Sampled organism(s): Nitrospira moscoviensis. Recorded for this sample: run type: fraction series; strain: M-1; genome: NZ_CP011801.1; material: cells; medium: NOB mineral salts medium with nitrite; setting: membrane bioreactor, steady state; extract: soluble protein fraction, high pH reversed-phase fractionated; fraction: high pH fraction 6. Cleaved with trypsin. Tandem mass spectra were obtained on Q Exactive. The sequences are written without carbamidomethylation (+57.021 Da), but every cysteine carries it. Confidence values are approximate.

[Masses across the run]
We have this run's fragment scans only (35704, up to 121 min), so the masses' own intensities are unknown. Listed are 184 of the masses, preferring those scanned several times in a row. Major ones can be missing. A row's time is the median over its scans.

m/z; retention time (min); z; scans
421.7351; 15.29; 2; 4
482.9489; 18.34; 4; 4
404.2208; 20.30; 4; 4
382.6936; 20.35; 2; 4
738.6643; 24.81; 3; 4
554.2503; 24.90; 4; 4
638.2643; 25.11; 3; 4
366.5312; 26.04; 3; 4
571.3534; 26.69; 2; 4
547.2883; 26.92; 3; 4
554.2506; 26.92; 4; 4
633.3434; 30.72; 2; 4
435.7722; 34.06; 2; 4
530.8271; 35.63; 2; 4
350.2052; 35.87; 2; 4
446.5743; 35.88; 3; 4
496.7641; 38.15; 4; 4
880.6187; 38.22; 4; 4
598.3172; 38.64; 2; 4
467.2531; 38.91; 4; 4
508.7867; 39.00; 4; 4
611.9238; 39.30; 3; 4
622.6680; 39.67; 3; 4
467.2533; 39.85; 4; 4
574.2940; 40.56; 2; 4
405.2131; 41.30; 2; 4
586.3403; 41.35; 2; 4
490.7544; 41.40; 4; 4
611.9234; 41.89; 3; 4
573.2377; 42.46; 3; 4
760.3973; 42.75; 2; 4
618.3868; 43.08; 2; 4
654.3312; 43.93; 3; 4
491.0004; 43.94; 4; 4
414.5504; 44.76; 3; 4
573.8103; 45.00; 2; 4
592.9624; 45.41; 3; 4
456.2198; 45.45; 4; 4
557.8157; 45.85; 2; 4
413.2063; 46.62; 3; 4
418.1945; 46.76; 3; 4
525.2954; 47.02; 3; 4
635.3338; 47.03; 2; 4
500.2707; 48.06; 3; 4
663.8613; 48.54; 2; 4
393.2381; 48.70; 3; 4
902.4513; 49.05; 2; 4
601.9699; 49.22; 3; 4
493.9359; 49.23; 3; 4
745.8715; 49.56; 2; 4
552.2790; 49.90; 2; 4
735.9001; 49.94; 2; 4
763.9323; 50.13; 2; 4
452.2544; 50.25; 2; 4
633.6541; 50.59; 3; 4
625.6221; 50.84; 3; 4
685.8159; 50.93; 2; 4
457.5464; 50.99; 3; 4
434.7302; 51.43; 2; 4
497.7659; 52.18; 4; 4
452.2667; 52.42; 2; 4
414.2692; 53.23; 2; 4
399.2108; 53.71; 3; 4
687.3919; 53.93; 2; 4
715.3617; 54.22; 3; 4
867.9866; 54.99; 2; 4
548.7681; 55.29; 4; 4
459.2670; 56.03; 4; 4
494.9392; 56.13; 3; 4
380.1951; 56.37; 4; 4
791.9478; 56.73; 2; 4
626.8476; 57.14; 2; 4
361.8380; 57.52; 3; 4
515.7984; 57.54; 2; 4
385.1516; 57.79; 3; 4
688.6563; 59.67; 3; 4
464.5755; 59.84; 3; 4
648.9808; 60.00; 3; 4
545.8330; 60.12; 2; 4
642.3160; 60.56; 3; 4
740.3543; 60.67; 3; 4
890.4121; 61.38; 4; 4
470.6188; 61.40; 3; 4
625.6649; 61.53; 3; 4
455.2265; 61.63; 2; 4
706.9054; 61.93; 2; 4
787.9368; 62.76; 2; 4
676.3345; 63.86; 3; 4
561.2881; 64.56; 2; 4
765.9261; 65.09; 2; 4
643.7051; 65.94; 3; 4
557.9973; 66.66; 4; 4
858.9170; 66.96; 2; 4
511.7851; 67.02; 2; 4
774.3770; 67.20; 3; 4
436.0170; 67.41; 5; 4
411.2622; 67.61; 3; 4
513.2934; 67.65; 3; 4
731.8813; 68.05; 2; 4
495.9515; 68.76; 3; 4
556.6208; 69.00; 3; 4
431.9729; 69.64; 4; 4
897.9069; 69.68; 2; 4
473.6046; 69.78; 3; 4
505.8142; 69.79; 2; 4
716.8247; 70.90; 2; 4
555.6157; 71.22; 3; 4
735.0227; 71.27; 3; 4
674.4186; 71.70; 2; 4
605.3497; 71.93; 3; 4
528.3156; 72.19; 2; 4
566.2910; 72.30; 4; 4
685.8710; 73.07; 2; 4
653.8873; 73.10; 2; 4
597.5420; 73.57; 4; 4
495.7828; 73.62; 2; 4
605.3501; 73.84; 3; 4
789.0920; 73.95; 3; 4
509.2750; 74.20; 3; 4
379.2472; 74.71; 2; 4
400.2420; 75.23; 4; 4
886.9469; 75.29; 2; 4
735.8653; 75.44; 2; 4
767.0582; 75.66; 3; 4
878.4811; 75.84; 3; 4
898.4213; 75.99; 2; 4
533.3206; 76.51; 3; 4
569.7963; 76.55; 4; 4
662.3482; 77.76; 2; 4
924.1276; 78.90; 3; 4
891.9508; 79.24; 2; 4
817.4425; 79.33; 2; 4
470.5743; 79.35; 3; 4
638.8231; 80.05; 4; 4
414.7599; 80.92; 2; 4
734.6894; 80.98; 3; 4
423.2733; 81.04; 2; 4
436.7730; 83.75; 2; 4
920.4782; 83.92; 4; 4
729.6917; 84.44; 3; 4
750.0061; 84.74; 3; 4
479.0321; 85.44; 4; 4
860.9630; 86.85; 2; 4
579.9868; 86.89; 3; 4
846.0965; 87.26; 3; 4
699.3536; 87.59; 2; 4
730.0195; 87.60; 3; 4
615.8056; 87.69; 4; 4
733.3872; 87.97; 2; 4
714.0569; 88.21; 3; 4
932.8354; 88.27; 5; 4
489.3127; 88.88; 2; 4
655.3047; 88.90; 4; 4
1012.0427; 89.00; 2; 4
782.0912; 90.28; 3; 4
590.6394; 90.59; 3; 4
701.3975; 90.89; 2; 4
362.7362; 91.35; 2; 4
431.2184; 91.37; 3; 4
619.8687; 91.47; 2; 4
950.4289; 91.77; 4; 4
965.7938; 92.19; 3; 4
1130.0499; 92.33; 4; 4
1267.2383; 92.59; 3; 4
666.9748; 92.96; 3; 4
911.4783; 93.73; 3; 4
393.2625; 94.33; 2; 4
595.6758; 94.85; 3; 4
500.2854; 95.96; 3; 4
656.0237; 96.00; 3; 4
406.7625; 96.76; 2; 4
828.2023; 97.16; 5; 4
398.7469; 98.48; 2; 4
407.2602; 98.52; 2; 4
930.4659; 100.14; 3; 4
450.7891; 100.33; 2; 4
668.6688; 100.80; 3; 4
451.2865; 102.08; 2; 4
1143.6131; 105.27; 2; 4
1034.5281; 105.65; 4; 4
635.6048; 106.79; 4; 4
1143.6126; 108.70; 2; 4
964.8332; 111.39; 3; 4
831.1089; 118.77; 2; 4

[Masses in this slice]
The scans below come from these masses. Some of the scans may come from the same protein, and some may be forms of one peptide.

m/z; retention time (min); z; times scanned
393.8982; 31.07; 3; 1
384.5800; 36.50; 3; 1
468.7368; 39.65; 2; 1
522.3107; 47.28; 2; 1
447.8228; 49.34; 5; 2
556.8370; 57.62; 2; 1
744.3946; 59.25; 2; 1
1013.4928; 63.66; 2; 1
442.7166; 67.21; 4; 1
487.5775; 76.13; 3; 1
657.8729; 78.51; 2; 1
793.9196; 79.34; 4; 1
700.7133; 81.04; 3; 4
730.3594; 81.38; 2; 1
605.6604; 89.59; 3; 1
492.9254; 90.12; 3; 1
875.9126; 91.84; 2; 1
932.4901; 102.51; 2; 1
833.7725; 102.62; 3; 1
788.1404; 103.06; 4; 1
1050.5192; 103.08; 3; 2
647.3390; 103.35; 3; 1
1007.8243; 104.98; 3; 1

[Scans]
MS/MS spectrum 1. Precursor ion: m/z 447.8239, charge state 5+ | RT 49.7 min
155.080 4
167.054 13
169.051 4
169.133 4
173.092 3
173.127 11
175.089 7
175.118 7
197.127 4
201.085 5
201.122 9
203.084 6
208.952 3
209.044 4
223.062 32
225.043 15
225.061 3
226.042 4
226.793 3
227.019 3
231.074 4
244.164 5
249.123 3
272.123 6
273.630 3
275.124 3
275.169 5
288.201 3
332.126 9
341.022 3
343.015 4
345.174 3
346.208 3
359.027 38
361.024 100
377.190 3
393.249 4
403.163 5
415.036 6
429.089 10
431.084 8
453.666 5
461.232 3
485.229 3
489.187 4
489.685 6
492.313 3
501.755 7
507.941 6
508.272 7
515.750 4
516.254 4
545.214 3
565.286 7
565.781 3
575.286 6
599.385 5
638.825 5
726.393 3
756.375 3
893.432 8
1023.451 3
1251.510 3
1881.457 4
Shortlist:
* MAEAYFGYRPPANHHVFVK via the M+1 peak (prob. 0.75)
Peak identities:
| m/z | ion |
|---|---|
| 175.089 | a2+ |
| 197.127 | y3++ |
| 203.084 | b2+ |
| 332.126 | b3+ |
| 393.249 | y3+ |
| 403.163 | b4+ |
| 492.313 | y4+ |
| 507.941 | y13+++ |
| 508.272 | y13+++ isotope |

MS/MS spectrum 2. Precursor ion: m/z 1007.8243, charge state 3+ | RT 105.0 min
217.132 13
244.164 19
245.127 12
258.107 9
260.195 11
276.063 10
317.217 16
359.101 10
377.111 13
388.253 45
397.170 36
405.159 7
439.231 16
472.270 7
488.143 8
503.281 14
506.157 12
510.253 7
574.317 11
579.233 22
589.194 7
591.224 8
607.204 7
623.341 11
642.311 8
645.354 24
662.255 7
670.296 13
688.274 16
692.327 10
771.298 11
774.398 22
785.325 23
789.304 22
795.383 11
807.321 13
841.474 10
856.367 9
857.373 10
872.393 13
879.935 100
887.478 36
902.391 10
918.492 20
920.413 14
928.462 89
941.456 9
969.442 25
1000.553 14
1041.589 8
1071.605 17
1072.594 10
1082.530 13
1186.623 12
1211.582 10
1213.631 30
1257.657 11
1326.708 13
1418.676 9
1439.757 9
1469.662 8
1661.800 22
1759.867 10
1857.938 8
Shortlist:
* TECDTSLIFVPPPFCADAILEAADAGIK (prob. 0.99)
Peak identities:
| m/z | ion |
|---|---|
| 217.132 | internal-PF-CO |
| 245.127 | internal-PF |
| 258.107 | internal-ADA |
| 260.195 | y2+ |
| 276.063 | internal-CD |
| 317.217 | y3+ |
| 359.101 | internal-CDT-H2O |
| 377.111 | internal-CDT |
| 388.253 | y4+ |
| 405.159 | internal-PFC |
| 439.231 | internal-PPPF |
| 488.143 | b4-H2O+ |
| 503.281 | y5+ |
| 506.157 | b4+ |
| 574.317 | y6+ |
| 589.194 | b5-H2O+ |
| 591.224 | internal-PFCAD |
| 607.204 | b5+ |
| 645.354 | y7+ |
| 662.255 | internal-PFCADA |
| 670.296 | internal-PPPFCA |
| 688.274 | internal-PPFCAD |
| 774.398 | y8+ |
| 789.304 | b7-H2O+ |
| 807.321 | b7+ |
| 879.935 | y17++ |
| 887.478 | y9+ |
| 902.391 | b8-H2O+ |
| 928.462 | y18++ |
| 1000.553 | y10+ |
| 1071.605 | y11+ |
| 1186.623 | y12+ |
| 1257.657 | y13+ |
| 1661.800 | y16+ |

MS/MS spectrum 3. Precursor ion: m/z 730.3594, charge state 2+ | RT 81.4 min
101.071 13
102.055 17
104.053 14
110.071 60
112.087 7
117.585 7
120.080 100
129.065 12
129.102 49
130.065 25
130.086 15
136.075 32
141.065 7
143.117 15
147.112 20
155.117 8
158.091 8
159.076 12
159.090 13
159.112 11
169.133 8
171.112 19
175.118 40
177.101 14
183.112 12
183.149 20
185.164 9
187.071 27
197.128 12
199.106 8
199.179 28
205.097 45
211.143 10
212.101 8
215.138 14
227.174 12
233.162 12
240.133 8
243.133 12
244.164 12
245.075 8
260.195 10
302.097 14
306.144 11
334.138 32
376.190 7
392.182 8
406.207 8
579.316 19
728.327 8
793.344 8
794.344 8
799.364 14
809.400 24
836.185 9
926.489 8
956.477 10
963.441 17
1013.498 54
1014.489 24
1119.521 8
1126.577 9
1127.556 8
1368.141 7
Shortlist:
* FGELGFTEGVTFR (prob. 0.99)
Peak identities:
| m/z | ion |
|---|---|
| 102.055 | Imm-E |
| 112.087 | Imm-R-NH3 |
| 120.080 | Imm-F |
| 158.091 | y1-NH3+ |
| 175.118 | y1+ |
| 177.101 | a2+ |
| 205.097 | b2+ |
| 306.144 | a3+ |
| 334.138 | b3+ |
| 406.207 | y3-NH3+ |
| 579.316 | y5+ |
| 809.400 | y7+ |
| 956.477 | y8+ |
| 1013.498 | y9+ |
| 1126.577 | y10+ |

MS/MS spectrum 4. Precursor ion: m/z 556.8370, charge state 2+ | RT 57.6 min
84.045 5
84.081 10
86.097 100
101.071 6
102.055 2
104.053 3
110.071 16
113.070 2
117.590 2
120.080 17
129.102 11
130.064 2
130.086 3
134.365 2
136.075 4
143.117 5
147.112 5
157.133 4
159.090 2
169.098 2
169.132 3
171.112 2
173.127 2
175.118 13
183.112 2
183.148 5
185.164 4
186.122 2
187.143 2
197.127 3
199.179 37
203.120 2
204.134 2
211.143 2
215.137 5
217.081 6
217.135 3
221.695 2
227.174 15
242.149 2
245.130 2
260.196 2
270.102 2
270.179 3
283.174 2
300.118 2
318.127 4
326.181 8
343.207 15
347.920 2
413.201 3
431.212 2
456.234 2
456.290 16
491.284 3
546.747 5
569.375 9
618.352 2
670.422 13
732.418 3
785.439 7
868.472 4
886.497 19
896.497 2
Shortlist:
* LLTDTIIPAR (prob. 0.99)
Peak identities:
| m/z | ion |
|---|---|
| 86.097 | Imm-L/I |
| 169.098 | internal-PA |
| 175.118 | y1+ |
| 183.148 | internal-IP-CO |
| 187.143 | internal-LT-CO |
| 197.127 | internal-LT-H2O |
| 199.179 | a2+ |
| 211.143 | internal-IP |
| 215.137 | internal-LT |
| 217.081 | internal-TD |
| 227.174 | b2+ |
| 300.118 | internal-TDT-H2O |
| 318.127 | internal-TDT |
| 326.181 | y3-NH3+ |
| 343.207 | y3+ |
| 431.212 | internal-LTDT |
| 456.290 | y4+ |
| 491.284 | y9-H2O++ |
| 569.375 | y5+ |
| 670.422 | y6+ |
| 886.497 | y8+ |

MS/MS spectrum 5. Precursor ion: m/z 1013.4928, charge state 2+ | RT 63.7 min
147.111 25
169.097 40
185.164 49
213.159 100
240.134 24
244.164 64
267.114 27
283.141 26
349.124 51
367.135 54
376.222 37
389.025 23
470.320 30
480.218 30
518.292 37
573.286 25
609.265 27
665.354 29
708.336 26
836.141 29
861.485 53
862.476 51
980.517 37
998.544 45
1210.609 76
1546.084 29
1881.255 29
Shortlist:
* VLYMSGYPDHPVFSQGVK via the M+2 peak (prob. 0.90)
Peak identities:
| m/z | ion |
|---|---|
| 147.111 | y1+ |
| 185.164 | a2+ |
| 213.159 | b2+ |
| 376.222 | b3+ |
| 518.292 | y5+ |
| 665.354 | y6+ |
| 861.485 | y8+ |
| 980.517 | y9-H2O+ |
| 998.544 | y9+ |
| 1210.609 | y11+ |

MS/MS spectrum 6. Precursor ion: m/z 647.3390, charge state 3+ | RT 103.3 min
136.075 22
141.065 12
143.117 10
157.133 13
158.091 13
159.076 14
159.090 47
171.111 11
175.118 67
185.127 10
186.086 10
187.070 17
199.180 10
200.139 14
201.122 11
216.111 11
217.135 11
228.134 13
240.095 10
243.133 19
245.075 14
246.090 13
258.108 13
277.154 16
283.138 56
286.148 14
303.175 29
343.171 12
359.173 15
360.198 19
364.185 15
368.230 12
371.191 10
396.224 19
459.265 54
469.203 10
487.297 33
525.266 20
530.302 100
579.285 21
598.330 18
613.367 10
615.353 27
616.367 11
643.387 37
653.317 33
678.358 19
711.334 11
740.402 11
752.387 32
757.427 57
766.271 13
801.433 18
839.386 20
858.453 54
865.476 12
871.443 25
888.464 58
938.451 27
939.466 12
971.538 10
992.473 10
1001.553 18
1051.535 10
Shortlist:
* ADPGQIEQVIMNLAVNAR via the M+1 peak (prob. 0.99)
Peak identities:
| m/z | ion |
|---|---|
| 143.117 | internal-AV-CO |
| 157.133 | internal-LA-CO |
| 158.091 | y1-NH3+ |
| 159.076 | a2+ |
| 171.111 | internal-AV |
| 175.118 | y1+ |
| 185.127 | internal-LA |
| 186.086 | internal-GQ |
| 187.070 | b2+ |
| 200.139 | internal-QV-CO |
| 228.134 | internal-QV |
| 240.095 | internal-EQ-H2O |
| 243.133 | internal-IE |
| 246.090 | internal-MN |
| 258.108 | internal-EQ |
| 283.138 | internal-PGQ |
| 343.171 | y3-NH3+ |
| 359.173 | internal-IMN |
| 360.198 | y3+ |
| 371.191 | internal-QIE |
| 396.224 | internal-PGQI |
| 459.265 | y4+ |
| 469.203 | b5+ |
| 525.266 | internal-PGQIE |
| 530.302 | y5+ |
| 643.387 | y6+ |
| 711.334 | b7+ |
| 740.402 | y7-NH3+ |
| 757.427 | y7+ |
| 839.386 | b8+ |
| 871.443 | y8-NH3+ |
| 888.464 | y8+ |
| 938.451 | b9+ |
| 1001.553 | y9+ |
| 1051.535 | b10+ |

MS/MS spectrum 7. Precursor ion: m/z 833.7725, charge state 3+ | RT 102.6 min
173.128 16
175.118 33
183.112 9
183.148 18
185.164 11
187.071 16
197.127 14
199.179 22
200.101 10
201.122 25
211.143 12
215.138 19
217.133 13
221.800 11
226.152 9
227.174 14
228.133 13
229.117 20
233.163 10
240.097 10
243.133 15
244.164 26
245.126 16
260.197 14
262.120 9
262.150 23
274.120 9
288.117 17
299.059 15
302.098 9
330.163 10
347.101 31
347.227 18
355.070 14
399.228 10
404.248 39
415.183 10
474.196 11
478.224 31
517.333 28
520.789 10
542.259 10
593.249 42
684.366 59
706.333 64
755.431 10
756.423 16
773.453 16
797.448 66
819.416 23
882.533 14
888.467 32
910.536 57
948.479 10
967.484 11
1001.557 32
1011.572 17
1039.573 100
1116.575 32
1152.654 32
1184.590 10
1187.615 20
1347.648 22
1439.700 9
Shortlist:
* RLLGEDIIELCADLDQQLGSIK (prob. 0.99)
Peak identities:
| m/z | ion |
|---|---|
| 173.128 | internal-SI-CO |
| 183.112 | internal-SI-H2O |
| 187.071 | internal-GE |
| 199.179 | internal-LL-CO |
| 201.122 | internal-SI |
| 215.138 | internal-IE-CO |
| 227.174 | internal-LL |
| 229.117 | internal-DI |
| 243.133 | internal-IE |
| 260.197 | y2+ |
| 274.120 | internal-LC |
| 302.098 | internal-GED |
| 347.101 | internal-CAD |
| 347.227 | y3+ |
| 399.228 | b7++ |
| 404.248 | y4+ |
| 415.183 | internal-LGED |
| 474.196 | internal-ELCA |
| 517.333 | y5+ |
| 684.366 | b6+ |
| 755.431 | y7-H2O+ |
| 756.423 | y7-NH3+ |
| 773.453 | y7+ |
| 797.448 | b7+ |
| 882.533 | a8+ |
| 888.467 | y8+ |
| 910.536 | b8+ |
| 1001.557 | y9+ |
| 1011.572 | a9+ |
| 1039.573 | b9+ |
| 1116.575 | y10+ |
| 1152.654 | b10+ |
| 1187.615 | y11+ |
| 1347.648 | y12+ |

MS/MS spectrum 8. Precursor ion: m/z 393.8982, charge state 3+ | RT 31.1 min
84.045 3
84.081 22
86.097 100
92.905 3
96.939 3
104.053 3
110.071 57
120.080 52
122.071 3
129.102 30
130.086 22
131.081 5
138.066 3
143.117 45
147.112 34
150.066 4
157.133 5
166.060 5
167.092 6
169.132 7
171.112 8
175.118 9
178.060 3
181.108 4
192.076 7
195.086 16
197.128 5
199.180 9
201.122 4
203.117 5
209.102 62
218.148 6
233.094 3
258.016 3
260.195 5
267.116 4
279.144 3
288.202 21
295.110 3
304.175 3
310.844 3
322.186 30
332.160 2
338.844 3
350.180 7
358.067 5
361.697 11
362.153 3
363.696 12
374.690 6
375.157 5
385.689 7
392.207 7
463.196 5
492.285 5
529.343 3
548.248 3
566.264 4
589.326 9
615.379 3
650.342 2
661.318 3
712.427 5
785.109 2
Shortlist:
* GLILGHGGGSLAK (prob. 0.99)
Peak identities:
| m/z | ion |
|---|---|
| 84.081 | Imm-K-NH3 |
| 86.097 | Imm-L/I |
| 110.071 | Imm-H |
| 129.102 | y1-H2O+ |
| 130.086 | y1-NH3+ |
| 143.117 | a2+ |
| 147.112 | y1+ |
| 167.092 | internal-GH-CO |
| 171.112 | b2+ |
| 195.086 | internal-GH |
| 201.122 | y2-NH3+ |
| 218.148 | y2+ |
| 363.696 | y8++ |
| 392.207 | y9++ |
| 589.326 | y7+ |

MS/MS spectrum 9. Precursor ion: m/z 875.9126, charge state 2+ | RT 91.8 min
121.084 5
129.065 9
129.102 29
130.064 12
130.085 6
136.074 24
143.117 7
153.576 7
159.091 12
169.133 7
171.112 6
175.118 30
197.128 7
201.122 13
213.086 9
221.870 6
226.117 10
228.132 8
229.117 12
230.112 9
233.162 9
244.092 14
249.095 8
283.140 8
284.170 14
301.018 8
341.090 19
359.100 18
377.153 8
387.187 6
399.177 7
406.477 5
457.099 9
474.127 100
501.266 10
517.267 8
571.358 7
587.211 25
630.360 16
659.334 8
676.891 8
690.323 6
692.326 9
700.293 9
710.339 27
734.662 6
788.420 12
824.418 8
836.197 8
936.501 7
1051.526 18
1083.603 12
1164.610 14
Shortlist:
* CSQ(-17.03)DLLDLIGTMHHK (prob. 0.75)
Peak identities:
| m/z | ion |
|---|---|
| 129.102 | y1-H2O+ |
| 130.085 | y1-NH3+ |
| 143.117 | internal-IG-CO |
| 171.112 | internal-IG |
| 201.122 | internal-DL-CO |
| 229.117 | internal-DL |
| 284.170 | y2+ |
| 341.090 | b3-H2O+ |
| 359.100 | b3+ |
| 457.099 | b4-NH3+ |
| 474.127 | b4+ |
| 517.267 | y9-H2O++ |
| 587.211 | b5+ |
| 692.326 | y6-H2O+ |
| 700.293 | b6+ |
| 710.339 | y6+ |
| 936.501 | y8+ |
| 1051.526 | y9+ |
| 1164.610 | y10+ |

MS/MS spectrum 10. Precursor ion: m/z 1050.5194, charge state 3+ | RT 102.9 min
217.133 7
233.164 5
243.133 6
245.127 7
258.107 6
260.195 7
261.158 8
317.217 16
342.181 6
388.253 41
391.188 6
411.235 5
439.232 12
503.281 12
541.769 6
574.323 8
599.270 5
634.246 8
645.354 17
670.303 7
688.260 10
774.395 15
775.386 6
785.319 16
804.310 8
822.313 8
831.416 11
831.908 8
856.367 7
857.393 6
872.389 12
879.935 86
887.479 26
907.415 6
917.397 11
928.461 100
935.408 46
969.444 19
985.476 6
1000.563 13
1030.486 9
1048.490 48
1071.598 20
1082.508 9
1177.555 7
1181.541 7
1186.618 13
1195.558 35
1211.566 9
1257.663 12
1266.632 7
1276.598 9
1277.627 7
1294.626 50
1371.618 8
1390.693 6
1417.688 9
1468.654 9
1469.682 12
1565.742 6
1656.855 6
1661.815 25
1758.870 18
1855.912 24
Against scan 2, this peptide measures about 128.09 Da heavier. Recurring here: scan 2's y9+, y10+, y11+, y12+, y13+, y16+, y17++ and y18++. Shifted by that mass: scan 2's b4+ to 634.246 (b5+ here), b7+ to 935.408 (b8+ here).
Shortlist:
* KTECDTSLIFVPPPFCADAILEAADAGIK (prob. 0.99)
Peak identities:
| m/z | ion |
|---|---|
| 217.133 | internal-PF-CO |
| 233.164 | internal-IF-CO |
| 243.133 | internal-LE |
| 245.127 | internal-PF |
| 258.107 | internal-ADA |
| 260.195 | y2+ |
| 261.158 | internal-IF |
| 317.217 | y3+ |
| 342.181 | internal-PPF |
| 388.253 | y4+ |
| 439.232 | internal-PPPF |
| 503.281 | y5+ |
| 634.246 | b5+ |
| 645.354 | y7+ |
| 774.395 | y8+ |
| 804.310 | b7-H2O+ |
| 831.416 | y16++ |
| 879.935 | y17++ |
| 887.479 | y9+ |
| 907.415 | a8+ |
| 917.397 | b8-H2O+ |
| 928.461 | y18++ |
| 935.408 | b8+ |
| 1000.563 | y10+ |
| 1030.486 | b9-H2O+ |
| 1048.490 | b9+ |
| 1071.598 | y11+ |
| 1177.555 | b10-H2O+ |
| 1186.618 | y12+ |
| 1195.558 | b10+ |
| 1257.663 | y13+ |
| 1266.632 | a11+ |
| 1294.626 | b11+ |
| 1417.688 | y14+ |
| 1661.815 | y16+ |
| 1758.870 | y17+ |
| 1855.912 | y18+ |

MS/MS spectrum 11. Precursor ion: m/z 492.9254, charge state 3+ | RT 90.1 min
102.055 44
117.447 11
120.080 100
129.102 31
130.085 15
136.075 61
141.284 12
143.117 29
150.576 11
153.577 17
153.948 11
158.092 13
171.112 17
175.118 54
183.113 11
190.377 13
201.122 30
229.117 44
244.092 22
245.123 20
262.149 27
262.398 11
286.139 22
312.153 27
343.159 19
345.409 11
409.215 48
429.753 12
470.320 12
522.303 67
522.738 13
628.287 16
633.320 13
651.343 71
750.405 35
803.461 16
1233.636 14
Shortlist:
* VAGDVEGVVELFSR (prob. 0.99)
Peak identities:
| m/z | ion |
|---|---|
| 102.055 | Imm-E |
| 120.080 | Imm-F |
| 143.117 | a2+ |
| 158.092 | y1-NH3+ |
| 171.112 | b2+ |
| 175.118 | y1+ |
| 201.122 | internal-VE-CO |
| 229.117 | internal-VE |
| 244.092 | internal-AGD |
| 245.123 | y2-NH3+ |
| 262.149 | y2+ |
| 286.139 | internal-VEG |
| 343.159 | b4+ |
| 409.215 | y3+ |
| 522.303 | y4+ |
| 628.287 | b7+ |
| 633.320 | y5-H2O+ |
| 651.343 | y5+ |
| 750.405 | y6+ |

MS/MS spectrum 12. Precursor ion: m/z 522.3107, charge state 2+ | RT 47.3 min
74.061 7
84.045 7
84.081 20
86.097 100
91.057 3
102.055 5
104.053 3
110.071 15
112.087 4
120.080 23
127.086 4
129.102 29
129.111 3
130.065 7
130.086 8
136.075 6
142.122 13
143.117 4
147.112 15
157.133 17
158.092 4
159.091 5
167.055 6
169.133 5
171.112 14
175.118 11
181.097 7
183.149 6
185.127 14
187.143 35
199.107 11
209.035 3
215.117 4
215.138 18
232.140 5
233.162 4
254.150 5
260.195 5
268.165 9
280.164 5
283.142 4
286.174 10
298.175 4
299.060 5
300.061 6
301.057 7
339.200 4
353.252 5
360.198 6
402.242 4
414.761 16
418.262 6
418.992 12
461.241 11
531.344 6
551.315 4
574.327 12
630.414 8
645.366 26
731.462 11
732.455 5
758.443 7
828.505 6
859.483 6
Shortlist:
* ALTIALTGAGR (prob. 0.99)
Peak identities:
| m/z | ion |
|---|---|
| 74.061 | Imm-T |
| 86.097 | Imm-L/I |
| 112.087 | Imm-R-NH3 |
| 157.133 | a2+ |
| 158.092 | y1-NH3+ |
| 175.118 | y1+ |
| 185.127 | b2+ |
| 215.117 | y2-NH3+ |
| 232.140 | y2+ |
| 268.165 | b3-H2O+ |
| 286.174 | b3+ |
| 360.198 | y4+ |
| 461.241 | y5+ |
| 574.327 | y6+ |
| 645.366 | y7+ |
| 758.443 | y8+ |
| 859.483 | y9+ |
Another precursor seems to contribute: ITPTVLGTIK (2+), giving y1+ 147.112, b2+ 215.138, y2+ 260.195, y4+ 418.262, y5+ 531.344, y6+ 630.414, y7+ 731.462

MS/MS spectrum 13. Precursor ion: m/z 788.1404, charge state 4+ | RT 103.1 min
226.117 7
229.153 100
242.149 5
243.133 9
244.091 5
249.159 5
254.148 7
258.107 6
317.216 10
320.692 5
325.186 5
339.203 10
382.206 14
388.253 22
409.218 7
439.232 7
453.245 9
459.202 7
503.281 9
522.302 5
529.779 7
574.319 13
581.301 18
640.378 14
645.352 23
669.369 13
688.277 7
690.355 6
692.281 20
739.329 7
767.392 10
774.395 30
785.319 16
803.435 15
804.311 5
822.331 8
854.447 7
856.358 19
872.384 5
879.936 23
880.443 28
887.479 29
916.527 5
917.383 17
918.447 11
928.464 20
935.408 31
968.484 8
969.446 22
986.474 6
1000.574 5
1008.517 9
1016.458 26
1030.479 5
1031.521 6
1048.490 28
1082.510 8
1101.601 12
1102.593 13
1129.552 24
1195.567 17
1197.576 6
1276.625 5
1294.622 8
The same neutral mass as scan 10, in a different charge state and at about the same time. Recurring here: scan 10's y4+, y5+, y7+, y8+, y9+, y10+, y17++ and y18++.
Shortlist:
* KTECDTSLIFVPPPFCADAILEAADAGIK (prob. 0.99)
Peak identities:
| m/z | ion |
|---|---|
| 242.149 | internal-AGI |
| 244.091 | internal-DAG |
| 258.107 | internal-ADA |
| 317.216 | y3+ |
| 388.253 | y4+ |
| 439.232 | internal-PPPF |
| 459.202 | b8-H2O++ |
| 503.281 | y5+ |
| 574.319 | y6+ |
| 645.352 | y7+ |
| 688.277 | internal-PPFCAD |
| 774.395 | y8+ |
| 804.311 | b7-H2O+ |
| 822.331 | b7+ |
| 879.936 | y17++ |
| 880.443 | y17++ isotope |
| 887.479 | y9+ |
| 928.464 | y18++ |
| 935.408 | b8+ |
| 1000.574 | y10+ |
| 1030.479 | b9-H2O+ |
| 1048.490 | b9+ |
| 1195.567 | b10+ |
| 1276.625 | b11-H2O+ |
| 1294.622 | b11+ |

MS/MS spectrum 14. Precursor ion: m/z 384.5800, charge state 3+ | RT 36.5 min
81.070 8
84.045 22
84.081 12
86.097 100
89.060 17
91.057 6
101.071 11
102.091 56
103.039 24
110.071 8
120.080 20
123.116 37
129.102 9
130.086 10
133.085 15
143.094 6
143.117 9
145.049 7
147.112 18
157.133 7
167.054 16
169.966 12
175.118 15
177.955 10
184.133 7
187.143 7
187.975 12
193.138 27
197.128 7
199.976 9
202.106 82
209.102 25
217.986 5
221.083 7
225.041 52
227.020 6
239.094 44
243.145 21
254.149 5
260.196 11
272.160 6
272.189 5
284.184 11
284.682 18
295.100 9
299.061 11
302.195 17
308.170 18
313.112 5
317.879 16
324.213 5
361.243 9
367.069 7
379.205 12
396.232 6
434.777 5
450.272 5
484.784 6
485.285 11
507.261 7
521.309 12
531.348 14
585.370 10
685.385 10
Shortlist: unknown

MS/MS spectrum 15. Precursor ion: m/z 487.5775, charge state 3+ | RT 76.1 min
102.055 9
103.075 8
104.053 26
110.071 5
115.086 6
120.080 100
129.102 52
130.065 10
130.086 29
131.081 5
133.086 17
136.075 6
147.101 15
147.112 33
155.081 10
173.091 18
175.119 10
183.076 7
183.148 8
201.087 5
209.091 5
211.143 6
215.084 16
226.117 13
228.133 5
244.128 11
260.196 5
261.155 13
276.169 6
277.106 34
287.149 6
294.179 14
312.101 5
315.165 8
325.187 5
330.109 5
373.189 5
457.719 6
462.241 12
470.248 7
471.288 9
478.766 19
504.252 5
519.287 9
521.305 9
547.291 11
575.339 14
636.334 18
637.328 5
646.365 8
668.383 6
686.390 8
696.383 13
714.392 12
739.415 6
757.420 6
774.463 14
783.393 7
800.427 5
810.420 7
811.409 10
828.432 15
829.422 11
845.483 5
Shortlist:
* KFDGVMFN(+0.98)GGIFK (prob. 0.99)
Peak identities:
| m/z | ion |
|---|---|
| 104.053 | Imm-M |
| 120.080 | Imm-F |
| 129.102 | y1-H2O+ |
| 130.086 | y1-NH3+ |
| 147.112 | y1+ |
| 228.133 | internal-GGI |
| 261.155 | y5++ |
| 276.169 | b2+ |
| 294.179 | y2+ |
| 373.189 | b3-H2O+ |
| 457.719 | y8++ |
| 519.287 | a5+ |
| 521.305 | y5+ |
| 547.291 | b5+ |
| 636.334 | y6+ |
| 783.393 | y7+ |

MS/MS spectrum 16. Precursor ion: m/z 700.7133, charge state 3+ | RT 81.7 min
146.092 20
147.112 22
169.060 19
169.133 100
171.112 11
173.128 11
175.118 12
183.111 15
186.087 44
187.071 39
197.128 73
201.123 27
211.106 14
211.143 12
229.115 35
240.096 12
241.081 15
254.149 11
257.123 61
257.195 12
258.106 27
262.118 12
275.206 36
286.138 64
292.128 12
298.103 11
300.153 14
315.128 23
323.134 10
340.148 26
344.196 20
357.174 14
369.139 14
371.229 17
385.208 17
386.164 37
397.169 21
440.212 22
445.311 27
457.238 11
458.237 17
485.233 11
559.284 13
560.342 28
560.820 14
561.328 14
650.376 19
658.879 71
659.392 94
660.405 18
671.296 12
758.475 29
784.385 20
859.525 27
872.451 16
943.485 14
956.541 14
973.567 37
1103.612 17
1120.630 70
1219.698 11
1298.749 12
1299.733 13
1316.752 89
Shortlist:
* AGQEVEGIPVFNTVVDAVKK (prob. 0.99)
Peak identities:
| m/z | ion |
|---|---|
| 147.112 | y1+ |
| 169.060 | internal-EG-H2O |
| 169.133 | internal-PV-CO |
| 171.112 | internal-GI |
| 173.128 | internal-TV-CO |
| 183.111 | internal-TV-H2O |
| 186.087 | internal-GQ |
| 187.071 | internal-EG |
| 197.128 | internal-PV |
| 201.123 | internal-TV |
| 211.143 | internal-IP |
| 240.096 | b3-NH3+ |
| 257.123 | b3+ |
| 257.195 | y2-H2O+ |
| 258.106 | internal-QE |
| 262.118 | internal-FN |
| 275.206 | y2+ |
| 286.138 | internal-VEG |
| 300.153 | internal-EGI |
| 315.128 | internal-GQE |
| 344.196 | internal-PVF |
| 357.174 | internal-QEV |
| 369.139 | b4-NH3+ |
| 371.229 | y7-NH3++ |
| 385.208 | internal-VVDA |
| 386.164 | b4+ |
| 445.311 | y4+ |
| 457.238 | a5+ |
| 458.237 | internal-PVFN |
| 485.233 | b5+ |
| 559.284 | internal-PVFNT |
| 560.342 | y5+ |
| 560.820 | y10++ |
| 658.879 | y12++ |
| 671.296 | b7+ |
| 758.475 | y7+ |
| 784.385 | b8+ |
| 859.525 | y8+ |
| 956.541 | y9-NH3+ |
| 973.567 | y9+ |
| 1103.612 | y10-NH3+ |
| 1120.630 | y10+ |
| 1219.698 | y11+ |
| 1298.749 | y12-H2O+ |
| 1299.733 | y12-NH3+ |
| 1316.752 | y12+ |

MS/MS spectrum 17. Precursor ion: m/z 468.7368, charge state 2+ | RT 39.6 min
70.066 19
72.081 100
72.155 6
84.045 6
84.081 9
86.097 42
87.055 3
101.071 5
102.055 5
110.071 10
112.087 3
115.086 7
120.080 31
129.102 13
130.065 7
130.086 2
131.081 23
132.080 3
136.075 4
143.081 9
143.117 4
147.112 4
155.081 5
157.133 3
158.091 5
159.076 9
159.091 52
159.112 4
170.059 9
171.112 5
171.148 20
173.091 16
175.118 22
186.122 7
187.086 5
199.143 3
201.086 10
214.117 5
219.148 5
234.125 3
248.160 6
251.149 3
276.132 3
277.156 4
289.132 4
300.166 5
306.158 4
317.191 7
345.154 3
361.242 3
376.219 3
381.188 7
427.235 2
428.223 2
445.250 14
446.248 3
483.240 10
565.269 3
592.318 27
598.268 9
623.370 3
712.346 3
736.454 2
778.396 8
Shortlist:
* SAWFQAAR (prob. 0.99)
Peak identities:
| m/z | ion |
|---|---|
| 84.045 | Imm-Q-NH3 |
| 101.071 | Imm-Q |
| 112.087 | Imm-R-NH3 |
| 120.080 | Imm-F |
| 131.081 | a2+ |
| 158.091 | y1-NH3+ |
| 159.076 | b2+ |
| 159.091 | Imm-W |
| 175.118 | y1+ |
| 300.166 | y3-NH3+ |
| 317.191 | y3+ |
| 345.154 | b3+ |
| 381.188 | y6-NH3++ |
| 428.223 | y4-NH3+ |
| 445.250 | y4+ |
| 592.318 | y5+ |
| 778.396 | y6+ |

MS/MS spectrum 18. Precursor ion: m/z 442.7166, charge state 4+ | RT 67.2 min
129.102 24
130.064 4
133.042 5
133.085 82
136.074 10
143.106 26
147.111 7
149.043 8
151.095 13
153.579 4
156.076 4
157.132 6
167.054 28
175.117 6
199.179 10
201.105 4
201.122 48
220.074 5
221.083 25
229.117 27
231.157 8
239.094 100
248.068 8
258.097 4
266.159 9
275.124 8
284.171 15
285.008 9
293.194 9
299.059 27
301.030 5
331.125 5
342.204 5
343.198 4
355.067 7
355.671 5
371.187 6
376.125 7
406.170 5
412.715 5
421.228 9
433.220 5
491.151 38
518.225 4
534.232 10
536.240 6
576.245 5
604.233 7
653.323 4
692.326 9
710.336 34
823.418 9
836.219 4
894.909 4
Shortlist:
* CSQDLLDLIGTMHHK (prob. 0.99)
Peak identities:
| m/z | ion |
|---|---|
| 129.102 | y1-H2O+ |
| 133.042 | a1+ |
| 147.111 | y1+ |
| 220.074 | a2+ |
| 248.068 | b2+ |
| 266.159 | y2-H2O+ |
| 284.171 | y2+ |
| 331.125 | internal-SQD |
| 355.671 | y6++ |
| 376.125 | b3+ |
| 421.228 | y3+ |
| 491.151 | b4+ |
| 576.245 | a5+ |
| 604.233 | b5+ |
| 692.326 | y6-H2O+ |
| 710.336 | y6+ |
| 823.418 | y7+ |

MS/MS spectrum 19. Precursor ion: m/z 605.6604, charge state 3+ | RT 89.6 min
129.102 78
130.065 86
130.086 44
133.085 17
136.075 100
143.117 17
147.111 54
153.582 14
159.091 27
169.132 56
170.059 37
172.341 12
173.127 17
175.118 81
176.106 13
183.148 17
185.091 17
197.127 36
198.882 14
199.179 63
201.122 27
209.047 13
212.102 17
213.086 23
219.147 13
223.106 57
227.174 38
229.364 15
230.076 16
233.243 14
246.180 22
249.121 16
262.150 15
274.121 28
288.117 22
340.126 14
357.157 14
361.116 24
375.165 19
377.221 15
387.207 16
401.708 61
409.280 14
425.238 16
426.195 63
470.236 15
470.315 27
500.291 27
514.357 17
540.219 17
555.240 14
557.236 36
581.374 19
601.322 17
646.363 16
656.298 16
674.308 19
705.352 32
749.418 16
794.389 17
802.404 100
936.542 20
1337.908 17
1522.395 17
Shortlist:
* LIICITEGIPVNDMVK (prob. 0.90)
Peak identities:
| m/z | ion |
|---|---|
| 129.102 | y1-H2O+ |
| 130.086 | y1-NH3+ |
| 147.111 | y1+ |
| 199.179 | a2+ |
| 227.174 | b2+ |
| 246.180 | y2+ |
| 288.117 | internal-TEG |
| 357.157 | internal-CIT-H2O |
| 361.116 | internal-NDM |
| 375.165 | internal-CIT |
| 377.221 | y3+ |
| 401.708 | y7++ |
| 426.195 | internal-PVND |
| 500.291 | b4+ |
| 557.236 | internal-PVNDM |
| 705.352 | y6+ |
| 802.404 | y7+ |

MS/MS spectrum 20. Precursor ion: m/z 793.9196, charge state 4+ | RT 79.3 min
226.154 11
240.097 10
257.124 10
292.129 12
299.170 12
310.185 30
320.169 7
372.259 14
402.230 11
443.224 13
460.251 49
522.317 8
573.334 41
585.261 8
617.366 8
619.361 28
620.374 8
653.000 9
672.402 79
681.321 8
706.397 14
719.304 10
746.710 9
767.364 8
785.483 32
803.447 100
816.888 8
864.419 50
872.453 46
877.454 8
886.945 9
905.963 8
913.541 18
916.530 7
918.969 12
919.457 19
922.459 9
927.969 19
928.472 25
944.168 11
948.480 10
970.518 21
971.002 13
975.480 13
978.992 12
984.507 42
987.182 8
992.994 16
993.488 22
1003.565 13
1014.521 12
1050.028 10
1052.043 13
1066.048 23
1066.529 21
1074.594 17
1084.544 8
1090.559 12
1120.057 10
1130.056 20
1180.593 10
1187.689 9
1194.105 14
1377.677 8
Shortlist:
* YRPIVQDPDSERPSITLYQQIVLPTSR via the M+1 peak (prob. 0.90)
Peak identities:
| m/z | ion |
|---|---|
| 257.124 | internal-QQ |
| 292.129 | internal-YQ |
| 320.169 | b2+ |
| 443.224 | y4-NH3+ |
| 460.251 | y4+ |
| 573.334 | y5+ |
| 585.261 | internal-PDSER |
| 672.402 | y6+ |
| 785.483 | y7+ |
| 872.453 | b7+ |
| 877.454 | b15++ |
| 913.541 | y8+ |
| 918.969 | b16-H2O++ |
| 919.457 | b16-NH3++ |
| 927.969 | b16++ |
| 928.472 | b16++ isotope |
| 984.507 | b17++ |
| 1066.048 | b18++ |
| 1066.529 | b9-H2O+ |
| 1084.544 | b9+ |
| 1130.056 | b19++ |
| 1194.105 | b20++ |

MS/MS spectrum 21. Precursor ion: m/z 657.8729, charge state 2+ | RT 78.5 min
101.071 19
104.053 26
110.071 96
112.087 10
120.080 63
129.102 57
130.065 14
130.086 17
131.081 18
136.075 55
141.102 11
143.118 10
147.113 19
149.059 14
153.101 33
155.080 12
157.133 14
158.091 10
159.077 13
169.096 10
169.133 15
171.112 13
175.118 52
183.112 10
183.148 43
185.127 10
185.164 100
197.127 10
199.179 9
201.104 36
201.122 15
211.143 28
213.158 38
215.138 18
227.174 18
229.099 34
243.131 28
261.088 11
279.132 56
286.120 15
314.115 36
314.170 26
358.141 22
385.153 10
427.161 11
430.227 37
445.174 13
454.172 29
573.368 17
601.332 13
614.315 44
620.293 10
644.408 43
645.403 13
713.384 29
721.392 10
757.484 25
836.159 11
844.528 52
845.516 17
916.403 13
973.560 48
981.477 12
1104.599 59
Shortlist:
* LPMESIALLATR (prob. 0.99)
Peak identities:
| m/z | ion |
|---|---|
| 104.053 | Imm-M |
| 112.087 | Imm-R-NH3 |
| 158.091 | y1-NH3+ |
| 175.118 | y1+ |
| 183.148 | a2+ |
| 211.143 | b2+ |
| 358.141 | internal-PME |
| 445.174 | internal-PMES |
| 573.368 | y5+ |
| 601.332 | y11++ |
| 644.408 | y6+ |
| 757.484 | y7+ |
| 844.528 | y8+ |
| 973.560 | y9+ |
| 1104.599 | y10+ |

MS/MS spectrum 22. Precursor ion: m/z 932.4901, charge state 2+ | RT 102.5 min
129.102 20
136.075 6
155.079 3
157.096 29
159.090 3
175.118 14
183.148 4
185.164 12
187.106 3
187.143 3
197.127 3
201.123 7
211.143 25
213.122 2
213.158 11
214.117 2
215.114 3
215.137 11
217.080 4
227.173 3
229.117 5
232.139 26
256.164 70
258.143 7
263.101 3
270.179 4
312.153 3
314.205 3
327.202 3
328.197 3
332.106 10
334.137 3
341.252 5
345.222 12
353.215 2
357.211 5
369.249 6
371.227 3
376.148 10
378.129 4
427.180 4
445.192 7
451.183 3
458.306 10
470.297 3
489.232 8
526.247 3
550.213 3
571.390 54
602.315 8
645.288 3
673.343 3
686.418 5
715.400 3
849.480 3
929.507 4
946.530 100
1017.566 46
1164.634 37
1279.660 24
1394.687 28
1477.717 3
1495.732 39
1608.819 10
Shortlist:
* GVVLTDDFAPYDLLIGR (prob. 0.99)
Peak identities:
| m/z | ion |
|---|---|
| 129.102 | a2+ |
| 136.075 | Imm-Y |
| 157.096 | b2+ |
| 175.118 | y1+ |
| 185.164 | internal-VL-CO |
| 187.143 | internal-LT-CO |
| 197.127 | internal-LT-H2O |
| 201.123 | internal-DL-CO |
| 213.158 | internal-VL |
| 215.114 | y2-NH3+ |
| 215.137 | internal-LT |
| 217.080 | internal-TD |
| 227.173 | internal-LL |
| 229.117 | internal-DL |
| 232.139 | y2+ |
| 256.164 | b3+ |
| 263.101 | internal-DF |
| 314.205 | internal-VLT |
| 328.197 | y3-NH3+ |
| 332.106 | internal-TDD |
| 334.137 | internal-DFA |
| 341.252 | a4+ |
| 345.222 | y3+ |
| 369.249 | b4+ |
| 376.148 | internal-PYD |
| 378.129 | internal-DDF |
| 445.192 | internal-LTDD |
| 458.306 | y4+ |
| 470.297 | b5+ |
| 489.232 | internal-PYDL |
| 571.390 | y5+ |
| 602.315 | internal-PYDLL |
| 686.418 | y6+ |
| 715.400 | internal-PYDLLI |
| 849.480 | y7+ |
| 929.507 | y8-NH3+ |
| 946.530 | y8+ |
| 1017.566 | y9+ |
| 1164.634 | y10+ |
| 1279.660 | y11+ |
| 1394.687 | y12+ |
| 1477.717 | y13-H2O+ |
| 1495.732 | y13+ |
| 1608.819 | y14+ |

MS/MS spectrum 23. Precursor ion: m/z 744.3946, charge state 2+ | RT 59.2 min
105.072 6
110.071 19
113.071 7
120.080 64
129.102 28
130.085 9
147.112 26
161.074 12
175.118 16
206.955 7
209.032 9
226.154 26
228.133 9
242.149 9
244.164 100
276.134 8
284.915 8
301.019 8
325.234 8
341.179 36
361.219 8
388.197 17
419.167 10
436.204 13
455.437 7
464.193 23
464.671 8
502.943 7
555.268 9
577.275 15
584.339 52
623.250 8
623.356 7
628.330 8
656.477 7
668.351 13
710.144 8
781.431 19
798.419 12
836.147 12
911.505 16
Shortlist:
* GMFGAIIVDPKDPK (prob. 0.90)
Peak identities:
| m/z | ion |
|---|---|
| 120.080 | Imm-F |
| 129.102 | y1-H2O+ |
| 130.085 | y1-NH3+ |
| 147.112 | y1+ |
| 161.074 | a2+ |
| 226.154 | y2-H2O+ |
| 242.149 | internal-GAI |
| 244.164 | y2+ |
| 276.134 | internal-FGA |
| 341.179 | y3-H2O+ |
| 464.193 | b5+ |
| 577.275 | b6+ |
| 584.339 | y5+ |
| 798.419 | y7+ |
| 911.505 | y8+ |

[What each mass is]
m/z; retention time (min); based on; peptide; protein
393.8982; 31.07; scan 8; GLILGHGGGSLAK; speE
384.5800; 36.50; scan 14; unknown; -
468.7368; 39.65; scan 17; SAWFQAAR; histidine kinase (A0A0K2GHM6)
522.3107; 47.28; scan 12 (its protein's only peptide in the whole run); ALTIALTGAGR; Transcriptional regulator, MarR family (A0A0K2GC37) (rests on one peptide)
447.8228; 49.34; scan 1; MAEAYFGYRPPANHHVFVK via the M+1 peak (uncertain); speE, if the peptide is right
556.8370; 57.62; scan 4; LLTDTIIPAR; histidine kinase (A0A0K2GHM6)
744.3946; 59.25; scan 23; GMFGAIIVDPKDPK; Copper-containing nitrite reductase (A0A0K2GFH4)
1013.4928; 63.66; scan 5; VLYMSGYPDHPVFSQGVK via the M+2 peak; histidine kinase (A0A0K2GHM6)
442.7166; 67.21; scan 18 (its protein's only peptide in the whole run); CSQDLLDLIGTMHHK; PqqD family protein (A0A0K2GDB8) (rests on one peptide)
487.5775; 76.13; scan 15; KFDGVMFN(+0.98)GGIFK; Copper-containing nitrite reductase (A0A0K2GFH4)
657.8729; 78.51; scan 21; LPMESIALLATR; speE
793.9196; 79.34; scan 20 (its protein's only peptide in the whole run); YRPIVQDPDSERPSITLYQQIVLPTSR via the M+1 peak; Transporter (A0A0K2GAR2) (rests on one peptide)
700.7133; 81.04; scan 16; AGQEVEGIPVFNTVVDAVKK; sucD
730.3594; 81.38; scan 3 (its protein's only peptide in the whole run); FGELGFTEGVTFR; Transporter (A0A0K2GAR2) (rests on one peptide)
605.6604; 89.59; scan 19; LIICITEGIPVNDMVK; sucD
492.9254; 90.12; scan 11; VAGDVEGVVELFSR; histidine kinase (A0A0K2GHM6)
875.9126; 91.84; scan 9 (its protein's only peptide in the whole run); CSQ(-17.03)DLLDLIGTMHHK (uncertain); PqqD family protein (A0A0K2GDB8), if the peptide is right (rests on one peptide)
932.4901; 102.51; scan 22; GVVLTDDFAPYDLLIGR; speE
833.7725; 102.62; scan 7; RLLGEDIIELCADLDQQLGSIK; histidine kinase (A0A0K2GHM6)
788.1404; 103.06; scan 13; KTECDTSLIFVPPPFCADAILEAADAGIK; sucD
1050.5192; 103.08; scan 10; KTECDTSLIFVPPPFCADAILEAADAGIK; sucD
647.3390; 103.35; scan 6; ADPGQIEQVIMNLAVNAR via the M+1 peak; histidine kinase (A0A0K2GHM6)
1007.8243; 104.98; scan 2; TECDTSLIFVPPPFCADAILEAADAGIK; sucD

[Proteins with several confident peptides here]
- Scans 2, 10, 13, 16 and 19: 4 peptides of Succinate--CoA ligase [ADP-forming] subunit alpha (sucD, A0A0K2G850). These scans cover residues 44-107 of its 290 residues.
- Scans 3 and 20: 2 peptides of Transporter (NITMOv2_1524, A0A0K2GAR2). These scans cover residues 157-183 and 205-217 of its 350 residues.
- Scans 4, 5, 6, 7, 11 and 17: 6 peptides of histidine kinase (NITMOv2_4074, A0A0K2GHM6). These scans cover residues 135-142, 398-407, 600-613, 747-786 and 988-1005 of its 1034 residues.
- Scans 8, 21 and 22: 3 peptides of Polyamine aminopropyltransferase (speE, A0A0K2GJR7). These scans cover residues 293-305, 473-484 and 492-508 of its 516 residues. Scan 1 may belong here too.
- Scans 15 and 23: 2 peptides of Copper-containing nitrite reductase (NITMOv2_3200, A0A0K2GFH4). These scans cover residues 141-154 and 184-196 of its 316 residues.